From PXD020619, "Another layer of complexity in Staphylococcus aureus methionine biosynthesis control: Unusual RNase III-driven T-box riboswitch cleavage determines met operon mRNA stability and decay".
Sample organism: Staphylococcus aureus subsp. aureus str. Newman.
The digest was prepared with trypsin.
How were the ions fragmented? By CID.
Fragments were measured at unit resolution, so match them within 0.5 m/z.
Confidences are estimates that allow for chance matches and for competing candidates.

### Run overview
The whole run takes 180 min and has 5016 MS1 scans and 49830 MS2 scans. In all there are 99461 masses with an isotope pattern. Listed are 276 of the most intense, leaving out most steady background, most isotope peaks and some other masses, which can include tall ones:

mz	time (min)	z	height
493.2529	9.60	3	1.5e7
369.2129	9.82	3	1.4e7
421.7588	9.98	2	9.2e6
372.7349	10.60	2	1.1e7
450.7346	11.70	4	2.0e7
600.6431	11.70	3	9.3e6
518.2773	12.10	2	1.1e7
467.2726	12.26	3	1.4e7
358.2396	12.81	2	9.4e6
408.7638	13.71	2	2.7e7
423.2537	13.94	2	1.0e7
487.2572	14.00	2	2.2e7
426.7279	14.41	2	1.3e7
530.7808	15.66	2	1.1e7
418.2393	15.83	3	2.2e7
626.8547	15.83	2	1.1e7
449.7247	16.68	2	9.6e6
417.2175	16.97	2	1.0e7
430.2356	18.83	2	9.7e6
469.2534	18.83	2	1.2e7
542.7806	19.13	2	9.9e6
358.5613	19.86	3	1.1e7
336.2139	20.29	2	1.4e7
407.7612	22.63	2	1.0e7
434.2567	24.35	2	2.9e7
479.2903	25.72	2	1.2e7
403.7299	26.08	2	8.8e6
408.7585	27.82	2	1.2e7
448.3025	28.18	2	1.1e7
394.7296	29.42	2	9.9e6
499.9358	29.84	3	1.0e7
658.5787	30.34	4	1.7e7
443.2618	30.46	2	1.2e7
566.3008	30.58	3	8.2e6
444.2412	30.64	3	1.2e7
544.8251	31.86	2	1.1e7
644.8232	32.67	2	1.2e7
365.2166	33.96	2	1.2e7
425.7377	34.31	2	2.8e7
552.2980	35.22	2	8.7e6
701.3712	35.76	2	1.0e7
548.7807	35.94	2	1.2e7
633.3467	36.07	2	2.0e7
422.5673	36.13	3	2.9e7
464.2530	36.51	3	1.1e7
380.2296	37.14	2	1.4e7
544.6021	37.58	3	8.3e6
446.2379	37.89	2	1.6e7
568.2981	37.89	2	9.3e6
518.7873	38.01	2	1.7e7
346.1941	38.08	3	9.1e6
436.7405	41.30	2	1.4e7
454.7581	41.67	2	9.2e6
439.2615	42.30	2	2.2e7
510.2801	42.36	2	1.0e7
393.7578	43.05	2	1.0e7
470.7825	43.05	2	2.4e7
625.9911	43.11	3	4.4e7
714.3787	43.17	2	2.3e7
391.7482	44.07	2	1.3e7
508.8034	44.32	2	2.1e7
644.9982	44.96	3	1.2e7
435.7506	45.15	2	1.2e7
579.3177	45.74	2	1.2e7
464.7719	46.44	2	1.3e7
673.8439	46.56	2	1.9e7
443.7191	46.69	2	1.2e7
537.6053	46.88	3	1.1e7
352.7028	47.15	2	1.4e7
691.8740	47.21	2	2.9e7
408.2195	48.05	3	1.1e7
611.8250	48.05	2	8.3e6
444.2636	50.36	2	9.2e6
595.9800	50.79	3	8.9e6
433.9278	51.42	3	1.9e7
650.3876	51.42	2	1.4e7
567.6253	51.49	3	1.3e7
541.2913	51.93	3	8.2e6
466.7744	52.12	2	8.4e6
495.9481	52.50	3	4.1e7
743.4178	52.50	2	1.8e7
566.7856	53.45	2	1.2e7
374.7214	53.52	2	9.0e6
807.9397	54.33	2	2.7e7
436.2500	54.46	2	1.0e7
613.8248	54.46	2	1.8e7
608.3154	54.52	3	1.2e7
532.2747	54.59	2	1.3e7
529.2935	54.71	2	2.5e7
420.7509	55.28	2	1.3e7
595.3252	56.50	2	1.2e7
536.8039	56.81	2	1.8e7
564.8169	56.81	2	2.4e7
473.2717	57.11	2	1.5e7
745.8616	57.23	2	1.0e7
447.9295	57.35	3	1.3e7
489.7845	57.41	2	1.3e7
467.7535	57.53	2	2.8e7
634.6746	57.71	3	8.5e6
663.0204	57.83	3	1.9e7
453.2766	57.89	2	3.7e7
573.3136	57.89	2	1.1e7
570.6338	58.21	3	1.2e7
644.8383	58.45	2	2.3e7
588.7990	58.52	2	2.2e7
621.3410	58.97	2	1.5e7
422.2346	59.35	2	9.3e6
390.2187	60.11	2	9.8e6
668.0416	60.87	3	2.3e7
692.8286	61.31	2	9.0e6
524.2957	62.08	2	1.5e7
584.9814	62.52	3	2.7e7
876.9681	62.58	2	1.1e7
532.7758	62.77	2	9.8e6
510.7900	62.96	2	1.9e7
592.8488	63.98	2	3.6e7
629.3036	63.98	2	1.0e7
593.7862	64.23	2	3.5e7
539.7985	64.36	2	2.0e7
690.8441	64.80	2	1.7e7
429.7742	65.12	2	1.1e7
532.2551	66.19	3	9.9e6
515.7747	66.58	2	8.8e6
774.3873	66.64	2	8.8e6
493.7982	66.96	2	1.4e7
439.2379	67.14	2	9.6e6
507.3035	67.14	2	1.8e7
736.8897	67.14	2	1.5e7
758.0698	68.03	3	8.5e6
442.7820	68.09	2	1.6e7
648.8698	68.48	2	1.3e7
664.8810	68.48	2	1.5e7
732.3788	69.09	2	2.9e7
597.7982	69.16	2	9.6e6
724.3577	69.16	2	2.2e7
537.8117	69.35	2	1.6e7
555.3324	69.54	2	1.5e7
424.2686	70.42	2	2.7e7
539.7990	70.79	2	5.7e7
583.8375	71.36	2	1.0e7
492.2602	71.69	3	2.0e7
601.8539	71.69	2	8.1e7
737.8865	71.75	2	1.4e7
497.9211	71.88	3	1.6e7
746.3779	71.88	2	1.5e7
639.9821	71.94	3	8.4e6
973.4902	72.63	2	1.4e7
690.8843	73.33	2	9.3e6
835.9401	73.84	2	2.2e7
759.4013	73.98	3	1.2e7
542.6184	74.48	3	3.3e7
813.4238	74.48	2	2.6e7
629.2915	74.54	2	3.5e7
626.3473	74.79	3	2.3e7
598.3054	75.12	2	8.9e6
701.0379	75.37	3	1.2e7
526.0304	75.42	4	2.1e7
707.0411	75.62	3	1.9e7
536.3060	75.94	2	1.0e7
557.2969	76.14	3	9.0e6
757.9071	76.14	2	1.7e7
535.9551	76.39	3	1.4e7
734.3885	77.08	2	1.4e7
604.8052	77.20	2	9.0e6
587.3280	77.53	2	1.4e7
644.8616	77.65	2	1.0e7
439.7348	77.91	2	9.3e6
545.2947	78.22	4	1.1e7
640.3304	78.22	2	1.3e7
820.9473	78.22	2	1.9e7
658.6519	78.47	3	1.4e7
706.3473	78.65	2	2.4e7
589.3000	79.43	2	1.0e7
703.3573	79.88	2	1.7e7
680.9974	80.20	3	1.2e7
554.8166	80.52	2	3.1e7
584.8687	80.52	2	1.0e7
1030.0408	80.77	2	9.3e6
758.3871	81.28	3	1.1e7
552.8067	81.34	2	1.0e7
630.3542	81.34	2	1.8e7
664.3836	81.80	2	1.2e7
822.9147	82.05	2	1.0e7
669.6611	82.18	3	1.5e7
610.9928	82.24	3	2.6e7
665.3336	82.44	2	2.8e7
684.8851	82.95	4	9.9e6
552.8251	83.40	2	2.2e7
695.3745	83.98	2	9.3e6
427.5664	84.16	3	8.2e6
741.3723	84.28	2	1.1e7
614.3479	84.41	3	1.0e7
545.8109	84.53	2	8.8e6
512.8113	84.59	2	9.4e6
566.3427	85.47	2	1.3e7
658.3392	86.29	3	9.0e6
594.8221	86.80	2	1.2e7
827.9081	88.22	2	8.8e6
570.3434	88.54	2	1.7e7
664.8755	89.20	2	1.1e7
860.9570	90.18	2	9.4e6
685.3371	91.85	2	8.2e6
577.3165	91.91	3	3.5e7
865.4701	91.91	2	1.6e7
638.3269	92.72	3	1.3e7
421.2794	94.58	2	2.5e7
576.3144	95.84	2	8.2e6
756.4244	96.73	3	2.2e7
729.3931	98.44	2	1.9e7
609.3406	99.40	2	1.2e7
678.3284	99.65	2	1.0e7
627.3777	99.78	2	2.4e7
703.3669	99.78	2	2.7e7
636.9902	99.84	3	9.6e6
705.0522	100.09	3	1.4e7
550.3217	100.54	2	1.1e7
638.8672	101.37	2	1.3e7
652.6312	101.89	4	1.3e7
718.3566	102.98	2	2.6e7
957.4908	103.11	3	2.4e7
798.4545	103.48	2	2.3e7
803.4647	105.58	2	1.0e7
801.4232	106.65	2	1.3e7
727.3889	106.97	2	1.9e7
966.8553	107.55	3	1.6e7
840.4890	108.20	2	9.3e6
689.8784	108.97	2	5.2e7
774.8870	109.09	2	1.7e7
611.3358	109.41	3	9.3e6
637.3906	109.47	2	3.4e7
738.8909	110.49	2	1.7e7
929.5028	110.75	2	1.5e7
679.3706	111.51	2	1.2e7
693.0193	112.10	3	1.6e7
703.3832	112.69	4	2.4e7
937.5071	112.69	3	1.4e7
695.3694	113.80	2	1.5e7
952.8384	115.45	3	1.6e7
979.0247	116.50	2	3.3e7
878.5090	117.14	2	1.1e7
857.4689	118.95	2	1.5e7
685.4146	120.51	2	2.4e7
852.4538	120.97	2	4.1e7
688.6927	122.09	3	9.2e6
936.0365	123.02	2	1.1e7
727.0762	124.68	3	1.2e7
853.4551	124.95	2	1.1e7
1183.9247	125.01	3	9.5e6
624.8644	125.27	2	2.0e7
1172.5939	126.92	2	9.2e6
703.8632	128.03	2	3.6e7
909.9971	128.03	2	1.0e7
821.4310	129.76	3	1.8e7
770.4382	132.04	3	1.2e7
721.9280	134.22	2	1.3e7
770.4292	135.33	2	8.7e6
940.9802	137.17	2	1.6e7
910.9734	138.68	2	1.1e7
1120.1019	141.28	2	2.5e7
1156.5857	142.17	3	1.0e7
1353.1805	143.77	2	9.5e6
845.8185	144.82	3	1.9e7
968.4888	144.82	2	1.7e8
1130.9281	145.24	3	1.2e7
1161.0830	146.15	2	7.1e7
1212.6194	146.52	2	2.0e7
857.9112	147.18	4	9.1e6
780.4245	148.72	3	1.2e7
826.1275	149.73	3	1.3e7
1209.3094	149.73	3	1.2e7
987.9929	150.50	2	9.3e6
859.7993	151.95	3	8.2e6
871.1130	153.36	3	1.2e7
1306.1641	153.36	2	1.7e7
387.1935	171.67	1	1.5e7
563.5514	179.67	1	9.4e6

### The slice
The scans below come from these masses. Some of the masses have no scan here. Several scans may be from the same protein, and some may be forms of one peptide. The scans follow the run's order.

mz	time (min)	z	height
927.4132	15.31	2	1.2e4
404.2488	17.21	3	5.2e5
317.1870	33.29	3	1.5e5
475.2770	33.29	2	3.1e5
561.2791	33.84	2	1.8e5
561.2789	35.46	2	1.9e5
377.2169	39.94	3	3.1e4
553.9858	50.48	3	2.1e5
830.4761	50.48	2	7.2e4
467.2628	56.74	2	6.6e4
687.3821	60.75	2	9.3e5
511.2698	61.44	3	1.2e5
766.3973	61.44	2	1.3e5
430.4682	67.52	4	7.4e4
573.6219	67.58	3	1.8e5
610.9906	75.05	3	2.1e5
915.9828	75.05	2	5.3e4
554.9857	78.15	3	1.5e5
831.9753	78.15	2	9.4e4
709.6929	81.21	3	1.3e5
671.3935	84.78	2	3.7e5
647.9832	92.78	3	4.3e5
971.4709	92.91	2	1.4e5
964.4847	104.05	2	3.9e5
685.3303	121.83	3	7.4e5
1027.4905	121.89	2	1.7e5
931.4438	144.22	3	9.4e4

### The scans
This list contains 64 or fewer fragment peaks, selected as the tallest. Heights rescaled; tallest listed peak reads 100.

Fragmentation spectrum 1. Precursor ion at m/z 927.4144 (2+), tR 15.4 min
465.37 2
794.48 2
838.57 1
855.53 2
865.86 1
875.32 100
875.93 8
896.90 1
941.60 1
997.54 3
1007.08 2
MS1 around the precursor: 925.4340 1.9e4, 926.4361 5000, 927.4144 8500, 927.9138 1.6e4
Fragment assignments: none
Possible peptides: unidentified

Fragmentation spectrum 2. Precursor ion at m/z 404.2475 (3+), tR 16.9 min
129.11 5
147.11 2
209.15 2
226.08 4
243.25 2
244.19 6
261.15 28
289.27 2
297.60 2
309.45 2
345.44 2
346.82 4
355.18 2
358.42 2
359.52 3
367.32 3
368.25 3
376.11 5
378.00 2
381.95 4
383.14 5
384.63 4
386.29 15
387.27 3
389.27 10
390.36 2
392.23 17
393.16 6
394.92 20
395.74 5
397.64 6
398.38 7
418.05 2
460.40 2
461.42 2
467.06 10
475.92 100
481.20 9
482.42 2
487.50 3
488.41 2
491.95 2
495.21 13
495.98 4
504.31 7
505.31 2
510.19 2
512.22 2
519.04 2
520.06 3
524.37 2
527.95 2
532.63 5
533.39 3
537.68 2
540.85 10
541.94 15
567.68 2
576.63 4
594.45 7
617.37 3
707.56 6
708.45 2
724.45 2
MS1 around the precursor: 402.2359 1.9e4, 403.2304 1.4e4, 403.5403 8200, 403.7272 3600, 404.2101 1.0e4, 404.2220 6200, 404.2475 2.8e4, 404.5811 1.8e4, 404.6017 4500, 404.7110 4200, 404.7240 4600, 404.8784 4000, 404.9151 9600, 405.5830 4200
Fragment assignments:
147.11: y1 +K
261.15: y2 +N
376.11: y3 +D
504.31: y4 +K
617.37: y5 +L
527.95: y9++
367.32: b3 +RPI
481.20: b4 +N
594.45: b5 +L
707.56: b6 +L
475.92: b8++ +KD
467.06: b8-H2O++
505.31: y4 iso1
708.45: b6 iso1
Possible peptides: {"RPINLLKDNK": "very high"}

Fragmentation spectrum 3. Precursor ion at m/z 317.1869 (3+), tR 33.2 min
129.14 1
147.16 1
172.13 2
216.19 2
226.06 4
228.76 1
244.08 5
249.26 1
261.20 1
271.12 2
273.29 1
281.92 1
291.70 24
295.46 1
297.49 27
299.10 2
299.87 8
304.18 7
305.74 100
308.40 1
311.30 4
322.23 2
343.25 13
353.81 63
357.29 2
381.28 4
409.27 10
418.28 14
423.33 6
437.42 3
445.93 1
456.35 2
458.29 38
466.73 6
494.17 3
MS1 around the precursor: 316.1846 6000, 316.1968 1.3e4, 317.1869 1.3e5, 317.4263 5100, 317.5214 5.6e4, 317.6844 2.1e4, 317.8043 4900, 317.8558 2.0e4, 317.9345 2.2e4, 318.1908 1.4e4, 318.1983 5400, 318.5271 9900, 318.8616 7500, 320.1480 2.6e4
Fragment assignments:
343.25: y3 +PVK
172.13: y3++
456.35: y4 +I
297.49: y5++ +H
353.81: y6++ +L
418.28: y7++ +E
244.08: b2 +NE
357.29: b3 +L
494.17: b4 +H
304.18: b5++ +I
409.27: y7-H2O++
226.06: b2-H2O
Possible peptides: {"NELHIPVK": "very high"}

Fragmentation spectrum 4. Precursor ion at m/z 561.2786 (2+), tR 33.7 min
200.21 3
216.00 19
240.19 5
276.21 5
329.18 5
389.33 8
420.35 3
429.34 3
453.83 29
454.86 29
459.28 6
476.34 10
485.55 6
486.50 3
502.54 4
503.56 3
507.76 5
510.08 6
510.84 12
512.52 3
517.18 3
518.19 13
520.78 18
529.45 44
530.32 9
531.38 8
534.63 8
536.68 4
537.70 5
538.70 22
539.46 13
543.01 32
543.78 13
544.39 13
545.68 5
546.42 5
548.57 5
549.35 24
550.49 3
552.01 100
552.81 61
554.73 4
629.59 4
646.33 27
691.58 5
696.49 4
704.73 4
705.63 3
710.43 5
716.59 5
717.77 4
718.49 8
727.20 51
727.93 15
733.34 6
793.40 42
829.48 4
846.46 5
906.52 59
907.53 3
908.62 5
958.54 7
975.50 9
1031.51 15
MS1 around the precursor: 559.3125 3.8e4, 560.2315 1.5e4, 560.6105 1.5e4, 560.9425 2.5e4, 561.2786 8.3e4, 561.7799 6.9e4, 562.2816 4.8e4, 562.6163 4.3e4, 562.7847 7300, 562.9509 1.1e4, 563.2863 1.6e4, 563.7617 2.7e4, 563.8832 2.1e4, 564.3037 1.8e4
Fragment assignments:
276.21: y2 +EK
389.33: y3 +L
518.19: y4 +E
646.33: y5 +Q
793.40: y6 +M(+15.99)
906.52: y7 +L
453.83: y7++
510.84: y8++ +N
216.00: b2 +TN
329.18: b3 +L
476.34: b4 +M(+15.99)
733.34: b6 +QE
846.46: b7 +L
975.50: b8 +E
459.28: b4-NH3
829.48: b7-NH3
958.54: b8-NH3
552.01: prec-H2O++
907.53: y7 iso1
Possible peptides: {"TNLM(+15.99)QELEK": "very high"}

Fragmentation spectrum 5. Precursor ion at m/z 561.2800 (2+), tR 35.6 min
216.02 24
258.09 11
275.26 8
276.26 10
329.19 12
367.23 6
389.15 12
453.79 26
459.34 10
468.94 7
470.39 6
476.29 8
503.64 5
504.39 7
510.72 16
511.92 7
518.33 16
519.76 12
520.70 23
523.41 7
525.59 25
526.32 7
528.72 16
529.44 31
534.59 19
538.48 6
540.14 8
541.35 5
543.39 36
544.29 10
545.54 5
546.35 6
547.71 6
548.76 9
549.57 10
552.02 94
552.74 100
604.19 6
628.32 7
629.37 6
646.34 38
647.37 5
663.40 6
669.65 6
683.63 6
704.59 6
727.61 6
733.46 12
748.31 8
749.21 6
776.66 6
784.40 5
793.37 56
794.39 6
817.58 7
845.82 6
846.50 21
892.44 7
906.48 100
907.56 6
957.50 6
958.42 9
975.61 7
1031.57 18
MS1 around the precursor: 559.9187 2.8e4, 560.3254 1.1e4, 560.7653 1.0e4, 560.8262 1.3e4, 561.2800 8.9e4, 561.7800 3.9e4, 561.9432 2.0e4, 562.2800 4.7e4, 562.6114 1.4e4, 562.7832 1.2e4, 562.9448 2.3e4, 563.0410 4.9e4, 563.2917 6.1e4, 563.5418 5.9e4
The same precursor as scan 4, but 2 min later. Shared peaks include that scan's y2, y3, y4, y5, y6, y7, y7++ and y8++.
Fragment assignments:
276.26: y2 +EK
389.15: y3 +L
518.33: y4 +E
646.34: y5 +Q
793.37: y6 +M(+15.99)
906.48: y7 +L
453.79: y7++
510.72: y8++ +N
216.02: b2 +TN
329.19: b3 +L
476.29: b4 +M(+15.99)
604.19: b5 +Q
733.46: b6 +E
846.50: b7 +L
258.09: y2-H2O
628.32: y5-H2O
957.50: b8-H2O
958.42: b8-NH3
552.74: prec-H2O++
647.37: y5 iso1
794.39: y6 iso1
907.56: y7 iso1
Possible peptides: {"TNLM(+15.99)QELEK": "very high"}

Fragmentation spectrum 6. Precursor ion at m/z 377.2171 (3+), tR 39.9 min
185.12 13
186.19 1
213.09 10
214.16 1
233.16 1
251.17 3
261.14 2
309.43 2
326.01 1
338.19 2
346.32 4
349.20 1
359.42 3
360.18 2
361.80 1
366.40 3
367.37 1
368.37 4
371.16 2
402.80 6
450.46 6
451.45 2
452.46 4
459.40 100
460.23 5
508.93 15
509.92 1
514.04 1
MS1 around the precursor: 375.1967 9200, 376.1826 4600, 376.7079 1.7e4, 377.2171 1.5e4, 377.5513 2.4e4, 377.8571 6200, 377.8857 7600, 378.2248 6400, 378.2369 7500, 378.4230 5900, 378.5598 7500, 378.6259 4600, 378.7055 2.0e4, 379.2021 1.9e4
Fragment assignments:
346.32: y5++
402.80: y6++ +L
459.40: y7++ +I
508.93: y8++ +V
213.09: b2 +LV
185.12: a2
Possible peptides: {"LVILHSEYR": "very high"}

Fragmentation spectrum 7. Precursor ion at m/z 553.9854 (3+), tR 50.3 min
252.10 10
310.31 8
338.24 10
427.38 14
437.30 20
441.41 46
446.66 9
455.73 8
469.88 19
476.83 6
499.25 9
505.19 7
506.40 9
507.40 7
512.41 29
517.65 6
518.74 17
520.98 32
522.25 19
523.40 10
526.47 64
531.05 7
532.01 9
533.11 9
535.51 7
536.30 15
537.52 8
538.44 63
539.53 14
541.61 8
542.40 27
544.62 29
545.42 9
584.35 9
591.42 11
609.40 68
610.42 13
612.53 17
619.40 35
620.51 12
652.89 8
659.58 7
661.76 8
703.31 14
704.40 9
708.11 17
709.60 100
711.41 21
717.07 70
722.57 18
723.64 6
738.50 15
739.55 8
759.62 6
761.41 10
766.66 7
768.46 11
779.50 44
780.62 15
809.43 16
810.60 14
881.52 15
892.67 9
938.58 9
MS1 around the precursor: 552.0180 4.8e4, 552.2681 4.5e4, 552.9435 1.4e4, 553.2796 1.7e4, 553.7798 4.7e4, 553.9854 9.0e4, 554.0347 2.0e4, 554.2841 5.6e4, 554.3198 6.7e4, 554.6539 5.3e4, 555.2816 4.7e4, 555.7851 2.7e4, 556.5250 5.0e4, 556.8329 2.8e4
Fragment assignments:
338.24: y2 +YR
437.30: y3 +V
538.44: y4 +T
609.40: y5 +A
722.57: y6 +L
779.50: y7 +G
892.67: y8 +I
659.58: y12++
717.07: y13++ +D
520.98: y14+++ +K
542.40: b5
768.46: b7 +PE
881.52: b8 +I
441.41: b8++
938.58: b9 +G
469.88: b9++
526.47: b10++ +L
612.53: b12++ +AT
591.42: y5-H2O
652.89: b13-H2O++
539.53: y4 iso1
610.42: y5 iso1
723.64: y6 iso1
780.62: y7 iso1
Possible peptides: {"VKDKAPEIGLATVYR": "very high"}

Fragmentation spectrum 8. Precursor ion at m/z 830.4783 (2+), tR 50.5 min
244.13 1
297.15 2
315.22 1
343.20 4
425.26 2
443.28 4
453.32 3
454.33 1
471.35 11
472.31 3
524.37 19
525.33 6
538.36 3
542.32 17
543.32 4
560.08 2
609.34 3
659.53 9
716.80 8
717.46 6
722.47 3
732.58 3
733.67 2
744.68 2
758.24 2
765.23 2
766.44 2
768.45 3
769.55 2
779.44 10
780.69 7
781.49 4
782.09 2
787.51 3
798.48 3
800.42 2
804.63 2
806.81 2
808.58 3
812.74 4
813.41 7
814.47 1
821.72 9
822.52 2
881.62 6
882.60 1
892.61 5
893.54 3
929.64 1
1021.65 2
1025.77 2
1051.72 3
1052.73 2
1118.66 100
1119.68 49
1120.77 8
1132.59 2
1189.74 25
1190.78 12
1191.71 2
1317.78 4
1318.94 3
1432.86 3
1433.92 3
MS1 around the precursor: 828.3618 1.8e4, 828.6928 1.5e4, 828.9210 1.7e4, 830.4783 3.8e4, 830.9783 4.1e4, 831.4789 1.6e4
Same neutral mass as scan 7, in a different charge state and at about the same time. Shared peaks include that scan's b7, b8, y4, y5, y6, y7, y8 and y12++.
Fragment assignments:
538.36: y4
609.34: y5 +A
722.47: y6 +L
779.44: y7 +G
892.61: y8 +I
1021.65: y9 +E
1118.66: y10 +P
1189.74: y11 +A
1317.78: y12 +K
659.53: y12++
1432.86: y13 +D
343.20: b3 +VKD
471.35: b4 +K
542.32: b5 +A
768.45: b7 +PE
881.62: b8 +I
1051.72: b10 +GL
453.32: b4-H2O
524.37: b5-H2O
315.22: a3
443.28: a4
821.72: prec-H2O++
472.31: b4 iso1
543.32: b5 iso1
882.60: b8 iso1
893.54: y8 iso1
1052.73: b10 iso1
1119.68: y10 iso1
1190.78: y11 iso1
1318.94: y12 iso1
1433.92: y13 iso1
Possible peptides: {"VKDKAPEIGLATVYR": "very high"}

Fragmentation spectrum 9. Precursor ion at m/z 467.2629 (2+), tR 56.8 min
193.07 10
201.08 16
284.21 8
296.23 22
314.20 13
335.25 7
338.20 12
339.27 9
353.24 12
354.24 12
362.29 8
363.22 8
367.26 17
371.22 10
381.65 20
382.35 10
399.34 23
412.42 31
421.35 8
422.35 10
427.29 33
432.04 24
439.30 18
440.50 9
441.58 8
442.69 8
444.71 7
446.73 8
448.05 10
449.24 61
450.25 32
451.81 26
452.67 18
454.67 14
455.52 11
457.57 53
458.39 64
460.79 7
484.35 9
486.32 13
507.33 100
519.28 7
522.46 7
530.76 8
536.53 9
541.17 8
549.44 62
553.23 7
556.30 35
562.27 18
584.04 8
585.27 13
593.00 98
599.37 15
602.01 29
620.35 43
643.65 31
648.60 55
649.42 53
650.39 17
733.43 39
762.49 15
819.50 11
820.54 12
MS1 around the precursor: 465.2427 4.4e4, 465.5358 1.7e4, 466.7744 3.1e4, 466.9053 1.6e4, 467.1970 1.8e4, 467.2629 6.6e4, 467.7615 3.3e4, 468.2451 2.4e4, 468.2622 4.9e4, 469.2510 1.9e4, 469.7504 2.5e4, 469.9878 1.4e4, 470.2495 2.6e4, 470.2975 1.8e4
Fragment assignments:
363.22: y3 +GMR
450.25: y4 +S
507.33: y5 +G
620.35: y6 +I
733.43: y7 +L
367.26: y7++
820.54: y8 +S
201.08: b2 +IS
314.20: b3 +L
427.29: b4 +I
484.35: b5 +G
296.23: b3-H2O
553.23: b6-H2O
399.34: a4
458.39: prec-H2O++
Possible peptides: {"ISLIGSGMR": "very high"}

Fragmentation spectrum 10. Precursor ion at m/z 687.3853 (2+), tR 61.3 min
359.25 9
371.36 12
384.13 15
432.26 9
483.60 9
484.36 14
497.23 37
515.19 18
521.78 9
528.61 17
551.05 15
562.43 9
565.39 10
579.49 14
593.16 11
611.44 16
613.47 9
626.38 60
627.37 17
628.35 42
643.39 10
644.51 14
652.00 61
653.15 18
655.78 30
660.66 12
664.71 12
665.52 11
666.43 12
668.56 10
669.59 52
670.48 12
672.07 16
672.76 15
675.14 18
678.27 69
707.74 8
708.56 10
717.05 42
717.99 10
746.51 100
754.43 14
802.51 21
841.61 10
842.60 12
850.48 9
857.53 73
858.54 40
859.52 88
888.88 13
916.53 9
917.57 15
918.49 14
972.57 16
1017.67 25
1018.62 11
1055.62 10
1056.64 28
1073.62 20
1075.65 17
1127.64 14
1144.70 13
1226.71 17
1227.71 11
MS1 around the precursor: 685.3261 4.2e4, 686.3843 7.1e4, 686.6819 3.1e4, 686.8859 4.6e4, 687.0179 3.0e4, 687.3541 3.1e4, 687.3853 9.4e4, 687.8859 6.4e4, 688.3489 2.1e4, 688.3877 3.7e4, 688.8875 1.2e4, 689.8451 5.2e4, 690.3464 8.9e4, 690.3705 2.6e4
Fragment assignments:
562.43: y5
746.51: y7 +PS
859.52: y8 +I
972.57: y9 +I
1073.62: y10 +T
1144.70: y11 +A
515.19: b5
628.35: b6 +I
1055.62: y10-H2O
1056.64: y10-NH3
1127.64: y11-NH3
384.13: b4-H2O
497.23: b5-H2O
678.27: prec-H2O++
Possible peptides: {"(+57.02)-ATATIIPSSINTK": "low"}

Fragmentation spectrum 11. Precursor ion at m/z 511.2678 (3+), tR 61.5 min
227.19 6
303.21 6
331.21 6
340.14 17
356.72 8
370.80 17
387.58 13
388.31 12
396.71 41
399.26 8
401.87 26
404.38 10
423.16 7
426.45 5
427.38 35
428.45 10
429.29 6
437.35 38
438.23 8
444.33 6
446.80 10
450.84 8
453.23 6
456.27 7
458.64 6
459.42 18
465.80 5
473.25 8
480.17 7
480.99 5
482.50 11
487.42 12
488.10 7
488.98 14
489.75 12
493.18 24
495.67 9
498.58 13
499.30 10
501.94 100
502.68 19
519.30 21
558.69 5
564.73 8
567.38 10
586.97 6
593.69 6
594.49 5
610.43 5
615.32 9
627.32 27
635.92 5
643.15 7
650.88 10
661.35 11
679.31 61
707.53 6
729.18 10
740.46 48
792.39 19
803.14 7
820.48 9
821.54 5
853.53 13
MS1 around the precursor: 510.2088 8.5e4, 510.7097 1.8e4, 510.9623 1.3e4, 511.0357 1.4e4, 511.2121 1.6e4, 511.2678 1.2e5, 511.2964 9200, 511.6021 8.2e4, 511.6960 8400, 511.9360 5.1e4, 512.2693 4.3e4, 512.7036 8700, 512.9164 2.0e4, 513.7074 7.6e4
Fragment assignments:
303.21: y3 +AGR
404.38: y4 +T
519.30: y5 +D
679.31: y6 +C(+57.02)
340.14: y6++
792.39: y7 +I
396.71: y7++
453.23: y8++ +L
567.38: y10++ +DI
399.26: b4
627.32: b6 +DI
740.46: b7 +L
370.80: b7++
853.53: b8 +I
427.38: b8++
564.73: b10++ +C(+57.02)D
615.32: b11++ +T
650.88: b12++ +A
610.43: b6-NH3
Possible peptides: {"NKGVDILIC(+57.02)DTAGR": "very high"}

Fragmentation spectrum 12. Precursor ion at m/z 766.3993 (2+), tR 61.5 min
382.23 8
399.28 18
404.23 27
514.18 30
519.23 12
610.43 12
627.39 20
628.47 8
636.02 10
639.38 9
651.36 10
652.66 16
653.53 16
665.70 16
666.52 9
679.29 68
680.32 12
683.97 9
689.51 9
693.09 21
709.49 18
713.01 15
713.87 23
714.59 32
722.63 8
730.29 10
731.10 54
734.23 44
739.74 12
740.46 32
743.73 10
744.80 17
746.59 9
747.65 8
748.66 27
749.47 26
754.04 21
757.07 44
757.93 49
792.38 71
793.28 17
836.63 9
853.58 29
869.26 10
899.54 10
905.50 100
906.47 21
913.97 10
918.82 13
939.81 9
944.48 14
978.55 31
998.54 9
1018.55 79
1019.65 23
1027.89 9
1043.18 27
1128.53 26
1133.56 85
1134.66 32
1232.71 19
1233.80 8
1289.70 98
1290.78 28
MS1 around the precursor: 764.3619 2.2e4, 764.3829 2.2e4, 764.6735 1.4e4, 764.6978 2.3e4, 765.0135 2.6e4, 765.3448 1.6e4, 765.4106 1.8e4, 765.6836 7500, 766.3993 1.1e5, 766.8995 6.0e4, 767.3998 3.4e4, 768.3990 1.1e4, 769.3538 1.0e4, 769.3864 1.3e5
Same neutral mass as scan 11, at another charge and at about the same time. Recurring here: scan 11's b4, b6, b7, b8, y4, y5, y6 and y7.
Fragment assignments:
404.23: y4
519.23: y5 +D
679.29: y6 +C(+57.02)
792.38: y7 +I
905.50: y8 +L
1018.55: y9 +I
1133.56: y10 +D
1232.71: y11 +V
1289.70: y12 +G
709.49: y13++ +K
399.28: b4
514.18: b5 +D
627.39: b6 +I
740.46: b7 +L
853.58: b8 +I
1128.53: b10 +C(+57.02)D
382.23: b4-NH3
757.07: prec-H2O++
628.47: b6 iso1
680.32: y6 iso1
793.28: y7 iso1
906.47: y8 iso1
1019.65: y9 iso1
1134.66: y10 iso1
1233.80: y11 iso1
1290.78: y12 iso1
Possible peptides: {"NKGVDILIC(+57.02)DTAGR": "very high"}

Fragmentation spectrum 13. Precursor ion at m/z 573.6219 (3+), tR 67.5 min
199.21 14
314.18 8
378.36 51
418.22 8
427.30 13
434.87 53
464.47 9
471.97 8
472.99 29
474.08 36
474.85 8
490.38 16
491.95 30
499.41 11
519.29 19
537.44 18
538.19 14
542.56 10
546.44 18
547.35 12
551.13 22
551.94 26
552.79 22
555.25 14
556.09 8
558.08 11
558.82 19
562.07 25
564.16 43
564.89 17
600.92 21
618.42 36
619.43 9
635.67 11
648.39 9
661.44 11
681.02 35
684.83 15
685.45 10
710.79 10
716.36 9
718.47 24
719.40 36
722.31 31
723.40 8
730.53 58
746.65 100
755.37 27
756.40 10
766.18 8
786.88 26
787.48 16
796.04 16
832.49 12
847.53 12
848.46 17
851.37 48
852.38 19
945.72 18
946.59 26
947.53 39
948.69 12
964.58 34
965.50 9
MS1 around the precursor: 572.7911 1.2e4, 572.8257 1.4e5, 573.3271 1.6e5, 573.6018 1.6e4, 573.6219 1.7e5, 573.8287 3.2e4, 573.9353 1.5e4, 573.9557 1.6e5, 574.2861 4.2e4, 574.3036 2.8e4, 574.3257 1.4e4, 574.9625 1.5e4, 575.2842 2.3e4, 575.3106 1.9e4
Fragment assignments:
519.29: y4
618.42: y5 +V
755.37: y6 +H
378.36: y6++
434.87: y7++ +I
499.41: y8++ +E
766.18: y12++
722.31: b6
851.37: b7 +E
964.58: b8 +I
600.92: b10++ +HV
681.02: b11++ +C(+57.02)
730.53: b12++ +V
786.88: b13++ +L
619.43: y5 iso1
723.40: b6 iso1
756.40: y6 iso1
852.38: b7 iso1
965.50: b8 iso1
Possible peptides: {"STDRFDEIHVC(+57.02)VLK": "very high"}

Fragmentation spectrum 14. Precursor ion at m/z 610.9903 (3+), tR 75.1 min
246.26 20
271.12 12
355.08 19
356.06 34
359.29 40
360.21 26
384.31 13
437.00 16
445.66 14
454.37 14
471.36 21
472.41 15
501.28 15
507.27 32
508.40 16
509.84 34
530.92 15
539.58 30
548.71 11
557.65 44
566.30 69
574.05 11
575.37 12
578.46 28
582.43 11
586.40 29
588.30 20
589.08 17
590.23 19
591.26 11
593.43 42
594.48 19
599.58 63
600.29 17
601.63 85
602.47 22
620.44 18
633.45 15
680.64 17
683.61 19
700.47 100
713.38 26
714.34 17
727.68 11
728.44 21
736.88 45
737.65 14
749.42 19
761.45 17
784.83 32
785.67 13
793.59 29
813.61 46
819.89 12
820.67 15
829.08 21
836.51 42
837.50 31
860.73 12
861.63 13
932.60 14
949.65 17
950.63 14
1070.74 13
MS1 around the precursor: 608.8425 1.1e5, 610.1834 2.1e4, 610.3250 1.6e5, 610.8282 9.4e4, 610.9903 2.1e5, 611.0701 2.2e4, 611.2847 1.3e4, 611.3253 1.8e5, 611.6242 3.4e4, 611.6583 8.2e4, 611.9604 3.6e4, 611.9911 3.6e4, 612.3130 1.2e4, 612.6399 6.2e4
Fragment assignments:
246.26: y2 +AR
359.29: y3 +I
586.40: y5 +NL
700.47: y6 +N
813.61: y7 +L
471.36: y8++ +Q
1070.74: y9 +E
599.58: y10++ +Q
633.45: b5
761.45: b6 +Q
445.66: b7++ +E
509.84: b8++ +Q
566.30: b9++ +L
680.64: b11++ +NN
736.88: b12++ +L
793.59: b13++ +I
829.08: b14++ +A
454.37: y4-H2O
Possible peptides: {"SRQNFQEQLNNLIAR": "very high"}

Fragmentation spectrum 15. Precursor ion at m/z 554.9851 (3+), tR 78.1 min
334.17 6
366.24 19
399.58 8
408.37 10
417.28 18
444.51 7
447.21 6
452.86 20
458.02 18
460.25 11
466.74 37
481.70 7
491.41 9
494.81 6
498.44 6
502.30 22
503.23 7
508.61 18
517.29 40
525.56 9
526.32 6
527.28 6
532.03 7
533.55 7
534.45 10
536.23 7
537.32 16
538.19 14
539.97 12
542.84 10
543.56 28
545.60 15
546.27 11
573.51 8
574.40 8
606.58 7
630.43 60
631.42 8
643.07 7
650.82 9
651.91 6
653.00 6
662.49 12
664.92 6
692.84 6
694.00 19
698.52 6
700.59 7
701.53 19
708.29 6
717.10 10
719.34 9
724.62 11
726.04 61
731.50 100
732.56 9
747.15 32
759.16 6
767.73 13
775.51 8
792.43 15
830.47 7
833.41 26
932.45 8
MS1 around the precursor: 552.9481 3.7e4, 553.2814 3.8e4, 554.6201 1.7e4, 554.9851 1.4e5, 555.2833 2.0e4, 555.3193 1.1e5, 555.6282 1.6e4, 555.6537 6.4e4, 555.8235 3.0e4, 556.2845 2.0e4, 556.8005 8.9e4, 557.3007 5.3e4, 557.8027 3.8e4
Fragment assignments:
460.25: y4
630.43: y6 +GI
731.50: y7 +T
366.24: y7++
830.47: y8 +V
701.53: y13++
719.34: b6
833.41: b7 +N
417.28: b7++
932.45: b8 +V
466.74: b8++
546.27: b10++ +TG
759.16: b14++
502.30: b4-NH3
408.37: b7-H2O++
517.29: b9++ or y14+++
503.23: b4-NH3 iso1
631.42: y6 iso1
732.56: y7 iso1
Possible peptides: {"NFKEVTNVTGIVLTK": "very high"}

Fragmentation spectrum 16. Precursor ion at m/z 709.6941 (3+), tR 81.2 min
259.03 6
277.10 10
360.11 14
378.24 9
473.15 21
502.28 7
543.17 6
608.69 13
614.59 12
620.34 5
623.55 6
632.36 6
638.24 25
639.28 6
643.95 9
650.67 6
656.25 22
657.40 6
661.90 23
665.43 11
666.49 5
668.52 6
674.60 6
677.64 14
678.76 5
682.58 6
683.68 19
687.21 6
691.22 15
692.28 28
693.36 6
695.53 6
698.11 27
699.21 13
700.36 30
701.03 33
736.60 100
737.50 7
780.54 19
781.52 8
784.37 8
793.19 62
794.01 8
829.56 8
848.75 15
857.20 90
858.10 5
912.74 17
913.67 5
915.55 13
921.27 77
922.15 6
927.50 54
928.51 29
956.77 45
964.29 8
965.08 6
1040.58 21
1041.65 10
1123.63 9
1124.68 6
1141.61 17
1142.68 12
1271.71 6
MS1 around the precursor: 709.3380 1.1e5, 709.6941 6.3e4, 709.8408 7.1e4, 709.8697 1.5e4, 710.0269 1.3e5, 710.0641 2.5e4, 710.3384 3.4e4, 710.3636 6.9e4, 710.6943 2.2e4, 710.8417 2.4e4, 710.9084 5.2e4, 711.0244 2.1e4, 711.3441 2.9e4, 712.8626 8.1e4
Fragment assignments:
1123.63: y9
643.95: y10++ +Y
736.60: y12++ +GQ
793.19: y13++ +L
857.20: y14++ +Q
921.27: y15++ +Q
614.59: y15+++
956.77: y16++ +A
661.90: y17+++ +A
543.17: b6
656.25: b7 +L
638.24: b7-H2O or y16+++
657.40: b7 iso1
1124.68: y9 iso1
Possible peptides: {"GSAAQQLGQYVYEQGFKPR": "high"}

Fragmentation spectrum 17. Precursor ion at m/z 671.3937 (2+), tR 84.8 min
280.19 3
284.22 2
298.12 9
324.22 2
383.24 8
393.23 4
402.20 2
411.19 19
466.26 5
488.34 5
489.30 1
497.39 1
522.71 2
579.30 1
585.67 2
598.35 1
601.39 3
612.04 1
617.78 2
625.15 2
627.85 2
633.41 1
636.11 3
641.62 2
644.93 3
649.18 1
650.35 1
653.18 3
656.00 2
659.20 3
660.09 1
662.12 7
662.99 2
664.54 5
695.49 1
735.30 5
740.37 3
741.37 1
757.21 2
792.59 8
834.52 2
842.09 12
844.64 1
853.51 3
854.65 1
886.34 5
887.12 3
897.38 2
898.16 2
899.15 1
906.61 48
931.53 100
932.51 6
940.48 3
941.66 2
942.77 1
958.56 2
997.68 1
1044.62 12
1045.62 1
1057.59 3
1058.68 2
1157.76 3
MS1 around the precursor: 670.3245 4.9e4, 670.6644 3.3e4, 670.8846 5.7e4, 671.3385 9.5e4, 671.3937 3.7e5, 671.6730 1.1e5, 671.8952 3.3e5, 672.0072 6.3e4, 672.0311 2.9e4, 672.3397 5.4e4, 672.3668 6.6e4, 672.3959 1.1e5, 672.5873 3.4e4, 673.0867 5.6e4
Fragment assignments:
402.20: y4
664.54: y6 +YV
735.30: y7 +A
834.52: y8 +V
931.53: y9 +P
466.26: y9++
1044.62: y10 +L
1157.76: y11 +I
298.12: b3 +SPI
411.19: b4 +L
940.48: b9
280.19: b3-H2O
393.23: b4-H2O
383.24: a4
932.51: y9 iso1
1045.62: y10 iso1
Possible peptides: {"SPILPVAYVGPTK": "very high"}

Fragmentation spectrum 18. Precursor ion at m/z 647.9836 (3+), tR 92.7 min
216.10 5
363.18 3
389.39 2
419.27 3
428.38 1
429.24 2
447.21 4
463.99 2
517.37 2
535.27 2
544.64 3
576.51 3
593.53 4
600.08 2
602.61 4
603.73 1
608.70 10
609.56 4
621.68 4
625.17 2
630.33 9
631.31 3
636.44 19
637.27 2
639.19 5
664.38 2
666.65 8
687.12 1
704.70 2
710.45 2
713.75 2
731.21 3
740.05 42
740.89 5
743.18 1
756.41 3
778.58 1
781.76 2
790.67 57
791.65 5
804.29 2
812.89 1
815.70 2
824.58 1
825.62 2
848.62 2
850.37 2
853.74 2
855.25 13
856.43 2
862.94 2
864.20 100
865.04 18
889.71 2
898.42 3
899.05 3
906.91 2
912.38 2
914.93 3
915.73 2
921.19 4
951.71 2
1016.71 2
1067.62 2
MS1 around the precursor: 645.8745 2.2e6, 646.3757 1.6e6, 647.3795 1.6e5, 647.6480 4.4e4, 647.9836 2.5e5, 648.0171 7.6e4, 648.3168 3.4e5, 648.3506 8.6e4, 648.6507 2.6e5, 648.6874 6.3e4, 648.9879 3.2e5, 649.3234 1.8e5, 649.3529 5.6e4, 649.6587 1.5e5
Fragment assignments:
664.38: y5
666.65: y12++
740.05: y13++ +F
790.67: y14++ +T
864.20: y15++ +F
921.19: y16++ +N
216.10: b2 +TN
363.18: b3 +F
898.42: b16++
447.21: b4-NH3
855.25: y15-H2O++ or y15-NH3++
Possible peptides: {"TNFTFDGAHSSLEFQIK": "very high"}

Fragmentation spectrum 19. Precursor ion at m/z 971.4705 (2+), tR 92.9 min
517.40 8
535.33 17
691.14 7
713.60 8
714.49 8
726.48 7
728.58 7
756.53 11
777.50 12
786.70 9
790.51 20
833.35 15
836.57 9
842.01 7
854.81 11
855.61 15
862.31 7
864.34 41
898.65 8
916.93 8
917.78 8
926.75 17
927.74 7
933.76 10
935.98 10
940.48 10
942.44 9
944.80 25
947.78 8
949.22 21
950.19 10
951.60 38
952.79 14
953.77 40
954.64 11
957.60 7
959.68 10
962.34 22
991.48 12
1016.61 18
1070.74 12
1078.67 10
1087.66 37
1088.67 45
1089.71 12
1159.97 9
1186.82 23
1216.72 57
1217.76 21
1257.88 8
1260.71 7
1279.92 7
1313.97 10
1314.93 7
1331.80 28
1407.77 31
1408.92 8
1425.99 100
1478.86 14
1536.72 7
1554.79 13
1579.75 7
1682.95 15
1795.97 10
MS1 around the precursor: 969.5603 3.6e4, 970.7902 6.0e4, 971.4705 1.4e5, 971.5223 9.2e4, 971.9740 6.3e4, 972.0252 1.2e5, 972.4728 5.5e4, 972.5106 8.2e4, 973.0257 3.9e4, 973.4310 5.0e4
Same neutral mass as scan 18, in a different charge state and at about the same time. Shared peaks include scan 18's b16++, y14++ and y15++.
Fragment assignments:
535.33: y4
777.50: y6 +LE
951.60: y8 +SS
1088.67: y9 +H
1216.72: y11 +GA
1331.80: y12 +D
1478.86: y13 +F
1579.75: y14 +T
790.51: y14++
864.34: y15++ +F
726.48: b6
991.48: b9 +GAH
1078.67: b10 +S
1407.77: b13 +SLE
1554.79: b14 +F
1682.95: b15 +Q
842.01: b15++
1795.97: b16 +I
898.65: b16++
517.40: y4-H2O
1070.74: y9-H2O
1260.71: b12-H2O
1536.72: b14-H2O
952.79: y8 iso1
1089.71: y9 iso1
1217.76: y11 iso1
1408.92: b13 iso1
Possible peptides: {"TNFTFDGAHSSLEFQIK": "very high"}

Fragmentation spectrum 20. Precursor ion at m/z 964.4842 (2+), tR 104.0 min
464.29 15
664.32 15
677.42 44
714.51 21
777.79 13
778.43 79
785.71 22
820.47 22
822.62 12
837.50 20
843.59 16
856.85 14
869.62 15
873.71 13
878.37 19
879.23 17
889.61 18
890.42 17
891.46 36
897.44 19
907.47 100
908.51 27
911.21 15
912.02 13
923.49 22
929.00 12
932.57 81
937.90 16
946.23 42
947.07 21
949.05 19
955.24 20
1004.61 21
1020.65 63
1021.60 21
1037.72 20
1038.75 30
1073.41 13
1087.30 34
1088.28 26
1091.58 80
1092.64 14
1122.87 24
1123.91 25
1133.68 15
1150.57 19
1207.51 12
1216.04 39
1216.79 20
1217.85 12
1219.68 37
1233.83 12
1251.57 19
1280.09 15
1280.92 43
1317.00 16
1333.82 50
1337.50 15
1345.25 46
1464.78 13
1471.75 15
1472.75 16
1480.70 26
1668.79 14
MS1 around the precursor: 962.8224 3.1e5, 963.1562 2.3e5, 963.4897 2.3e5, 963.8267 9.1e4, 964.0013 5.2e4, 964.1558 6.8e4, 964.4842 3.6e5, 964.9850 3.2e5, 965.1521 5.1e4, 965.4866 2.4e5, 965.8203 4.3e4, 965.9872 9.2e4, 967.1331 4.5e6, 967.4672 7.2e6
Fragment assignments:
464.29: y4
677.42: y7 +GGV
778.43: y8 +T
907.47: y9 +E
1020.65: y10 +L
1091.58: y11 +A
1219.68: y12 +Q
1333.82: y13 +N
1480.70: y14 +F
837.50: b7
908.51: b8 +A
1150.57: b10 +LE
1251.57: b11 +T
1464.78: b14 +GGV
820.47: b7-NH3
891.46: b8-NH3
1004.61: b9-NH3
1092.64: y11 iso1
Possible peptides: {"YGINFNQALETGGVM(+15.99)LGK": "very high"}

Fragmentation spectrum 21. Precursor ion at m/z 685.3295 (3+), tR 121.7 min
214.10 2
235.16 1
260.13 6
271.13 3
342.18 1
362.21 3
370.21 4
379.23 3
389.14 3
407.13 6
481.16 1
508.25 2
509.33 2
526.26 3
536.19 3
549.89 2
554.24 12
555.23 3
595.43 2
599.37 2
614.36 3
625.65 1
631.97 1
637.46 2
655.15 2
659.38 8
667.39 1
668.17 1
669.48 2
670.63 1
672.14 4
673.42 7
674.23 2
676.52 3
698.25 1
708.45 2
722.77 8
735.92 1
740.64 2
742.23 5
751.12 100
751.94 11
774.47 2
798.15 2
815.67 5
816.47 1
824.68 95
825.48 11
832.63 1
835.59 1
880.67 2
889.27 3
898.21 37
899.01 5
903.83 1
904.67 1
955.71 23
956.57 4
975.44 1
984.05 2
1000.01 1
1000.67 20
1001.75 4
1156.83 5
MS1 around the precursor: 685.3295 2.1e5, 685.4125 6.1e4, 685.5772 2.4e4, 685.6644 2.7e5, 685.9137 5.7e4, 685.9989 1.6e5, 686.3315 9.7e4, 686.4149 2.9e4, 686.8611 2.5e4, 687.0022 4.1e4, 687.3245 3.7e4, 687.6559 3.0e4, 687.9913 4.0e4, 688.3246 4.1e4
Fragment assignments:
595.43: y5
614.36: y10++
672.14: y11++ +D
751.12: y13++ +GT
824.68: y14++ +F
898.21: y15++ +F
955.71: y16++ +D
260.13: b3 +SGD
407.13: b4 +F
554.24: b5 +F
389.14: b4-H2O
536.19: b5-H2O
379.23: a4
526.26: a5
555.23: b5 iso1
Possible peptides: {"SGDFFGTDEFDKITFVTK": "very high"}

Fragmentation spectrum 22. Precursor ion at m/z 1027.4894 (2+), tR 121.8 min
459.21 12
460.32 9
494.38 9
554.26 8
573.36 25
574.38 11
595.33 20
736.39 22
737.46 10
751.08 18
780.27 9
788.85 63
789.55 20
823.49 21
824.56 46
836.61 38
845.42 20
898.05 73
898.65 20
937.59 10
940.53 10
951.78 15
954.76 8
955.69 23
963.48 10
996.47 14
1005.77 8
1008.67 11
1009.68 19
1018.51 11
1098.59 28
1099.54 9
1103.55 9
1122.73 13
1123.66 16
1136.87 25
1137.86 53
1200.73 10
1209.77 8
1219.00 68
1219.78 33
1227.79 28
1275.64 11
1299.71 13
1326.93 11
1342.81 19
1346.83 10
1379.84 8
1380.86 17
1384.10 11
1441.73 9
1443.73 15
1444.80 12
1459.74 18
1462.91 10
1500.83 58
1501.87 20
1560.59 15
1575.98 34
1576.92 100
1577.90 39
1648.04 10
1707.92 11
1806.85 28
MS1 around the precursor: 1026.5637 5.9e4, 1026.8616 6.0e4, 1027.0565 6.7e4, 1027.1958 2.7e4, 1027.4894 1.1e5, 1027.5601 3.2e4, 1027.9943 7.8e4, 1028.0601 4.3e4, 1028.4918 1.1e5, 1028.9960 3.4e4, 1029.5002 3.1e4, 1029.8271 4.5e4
Same neutral mass as scan 21, at another charge and at about the same time. The peaks in common include that scan's b5, y5, y13++, y14++, y15++ and y16++.
Fragment assignments:
494.38: y4
595.33: y5 +T
836.61: y7 +KI
951.78: y8 +D
1098.59: y9 +F
1227.79: y10 +E
1342.81: y11 +D
1443.73: y12 +T
1500.83: y13 +G
751.08: y13++
1648.04: y14 +F
824.56: y14++
898.05: y15++ +F
955.69: y16++ +D
554.26: b5
1103.55: b10
1459.74: b13 +DKI
1560.59: b14 +T
1707.92: b15 +F
1806.85: b16 +V
1209.77: y10-H2O
1441.73: b13-H2O
1018.51: prec-H2O++
1099.54: y9 iso1
1444.80: y12 iso1
1501.87: y13 iso1
Possible peptides: {"SGDFFGTDEFDKITFVTK": "very high"}

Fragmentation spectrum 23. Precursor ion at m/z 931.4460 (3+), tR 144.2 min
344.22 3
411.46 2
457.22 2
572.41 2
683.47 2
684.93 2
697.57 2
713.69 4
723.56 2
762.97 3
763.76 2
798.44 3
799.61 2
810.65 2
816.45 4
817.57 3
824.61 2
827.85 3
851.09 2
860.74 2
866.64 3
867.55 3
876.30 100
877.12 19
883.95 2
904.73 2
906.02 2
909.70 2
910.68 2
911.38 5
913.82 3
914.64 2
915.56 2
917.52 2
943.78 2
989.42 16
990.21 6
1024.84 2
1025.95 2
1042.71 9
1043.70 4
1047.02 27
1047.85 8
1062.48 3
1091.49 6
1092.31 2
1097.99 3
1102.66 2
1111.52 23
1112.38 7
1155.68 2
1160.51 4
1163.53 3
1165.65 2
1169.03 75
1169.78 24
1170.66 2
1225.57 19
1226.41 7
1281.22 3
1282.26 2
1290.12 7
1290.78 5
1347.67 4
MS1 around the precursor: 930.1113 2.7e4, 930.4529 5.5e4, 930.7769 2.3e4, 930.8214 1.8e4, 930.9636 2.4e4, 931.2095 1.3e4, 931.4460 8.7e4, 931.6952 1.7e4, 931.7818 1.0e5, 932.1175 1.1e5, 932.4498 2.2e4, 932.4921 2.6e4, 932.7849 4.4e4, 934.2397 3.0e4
Fragment assignments:
713.69: y11++
762.97: y12++ +V
876.30: y14++ +PE
1169.03: y19++
1225.57: y20++ +I
344.22: b3 +VDE
816.45: b7
1042.71: b9 +LL
883.95: b15++
989.42: y16++ or b17-H2O++
1111.52: y18++ or a10
817.57: b7 iso1
1043.70: b9 iso1
Possible peptides: {"VDEIDEDLLPEVENRVENEFNFK": "very high"}

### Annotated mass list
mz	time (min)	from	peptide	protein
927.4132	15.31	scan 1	no label	-
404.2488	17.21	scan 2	RPINLLKDNK	plsC
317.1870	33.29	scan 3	NELHIPVK	ftsY
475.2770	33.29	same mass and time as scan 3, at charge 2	NELHIPVK	ftsY
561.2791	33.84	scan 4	TNLM(+15.99)QELEK	ftsY
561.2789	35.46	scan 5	TNLM(+15.99)QELEK	ftsY
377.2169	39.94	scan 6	LVILHSEYR	Uncharacterized protein (A0A0H3KEW6)
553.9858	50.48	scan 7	VKDKAPEIGLATVYR	Iron uptake regulatory protein (A0A0H3KGM3)
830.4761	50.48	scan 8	VKDKAPEIGLATVYR	Iron uptake regulatory protein (A0A0H3KGM3)
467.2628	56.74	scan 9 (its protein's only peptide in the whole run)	ISLIGSGMR	lysC (rests on one peptide)
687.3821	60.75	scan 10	(+57.02)-ATATIIPSSINTK (uncertain)	Uncharacterized protein (A0A0H3KFF1), if the peptide is right
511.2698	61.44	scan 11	NKGVDILIC(+57.02)DTAGR	ftsY
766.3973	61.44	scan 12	NKGVDILIC(+57.02)DTAGR	ftsY
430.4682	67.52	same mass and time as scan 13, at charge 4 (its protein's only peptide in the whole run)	STDRFDEIHVC(+57.02)VLK	coaD (rests on one peptide)
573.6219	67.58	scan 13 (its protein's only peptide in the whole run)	STDRFDEIHVC(+57.02)VLK	coaD (rests on one peptide)
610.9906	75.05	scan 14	SRQNFQEQLNNLIAR	ftsY
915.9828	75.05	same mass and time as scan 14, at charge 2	SRQNFQEQLNNLIAR	ftsY
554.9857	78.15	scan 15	NFKEVTNVTGIVLTK	ftsY
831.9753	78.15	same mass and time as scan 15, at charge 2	NFKEVTNVTGIVLTK	ftsY
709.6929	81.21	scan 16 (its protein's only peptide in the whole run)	GSAAQQLGQYVYEQGFKPR	Putative pyridoxal phosphate-dependent acyltransferase (A0A641A8H0) (rests on one peptide)
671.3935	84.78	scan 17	SPILPVAYVGPTK	plsC
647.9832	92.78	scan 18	TNFTFDGAHSSLEFQIK	Uncharacterized protein (A0A0H3KFF1)
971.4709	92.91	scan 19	TNFTFDGAHSSLEFQIK	Uncharacterized protein (A0A0H3KFF1)
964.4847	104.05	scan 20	YGINFNQALETGGVM(+15.99)LGK	Uncharacterized protein (A0A0H3KFF1)
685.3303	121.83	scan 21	SGDFFGTDEFDKITFVTK	Uncharacterized protein (A0A0H3KFF1)
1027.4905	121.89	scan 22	SGDFFGTDEFDKITFVTK	Uncharacterized protein (A0A0H3KFF1)
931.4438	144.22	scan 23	VDEIDEDLLPEVENRVENEFNFK	Iron uptake regulatory protein (A0A0H3KGM3)

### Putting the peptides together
- Scans 2 and 17: 2 peptides of 1-acyl-sn-glycerol-3-phosphate acyltransferase (plsC, A0A0H3K8S4). These scans cover residues 96-105 and 136-148 of its 205 residues.
- Scans 3, 4, 5, 11, 12, 14 and 15: 5 peptides of Signal recognition particle receptor FtsY (ftsY, A0A0H3KG31). These scans cover residues 95-109, 266-279, 284-292, 326-340 and 355-362 of its 416 residues.
- Scans 7, 8 and 23: 2 peptides of Iron uptake regulatory protein (NWMN_1406, A0A0H3KGM3). These scans cover residues 47-61 and 106-128 of its 149 residues.
- Scans 18, 19, 20, 21 and 22: 3 peptides of Uncharacterized protein (NWMN_2585, A0A0H3KFF1). These scans cover residues 2-18, 70-87 and 140-157 of its 171 residues. Scan 10 may belong here too.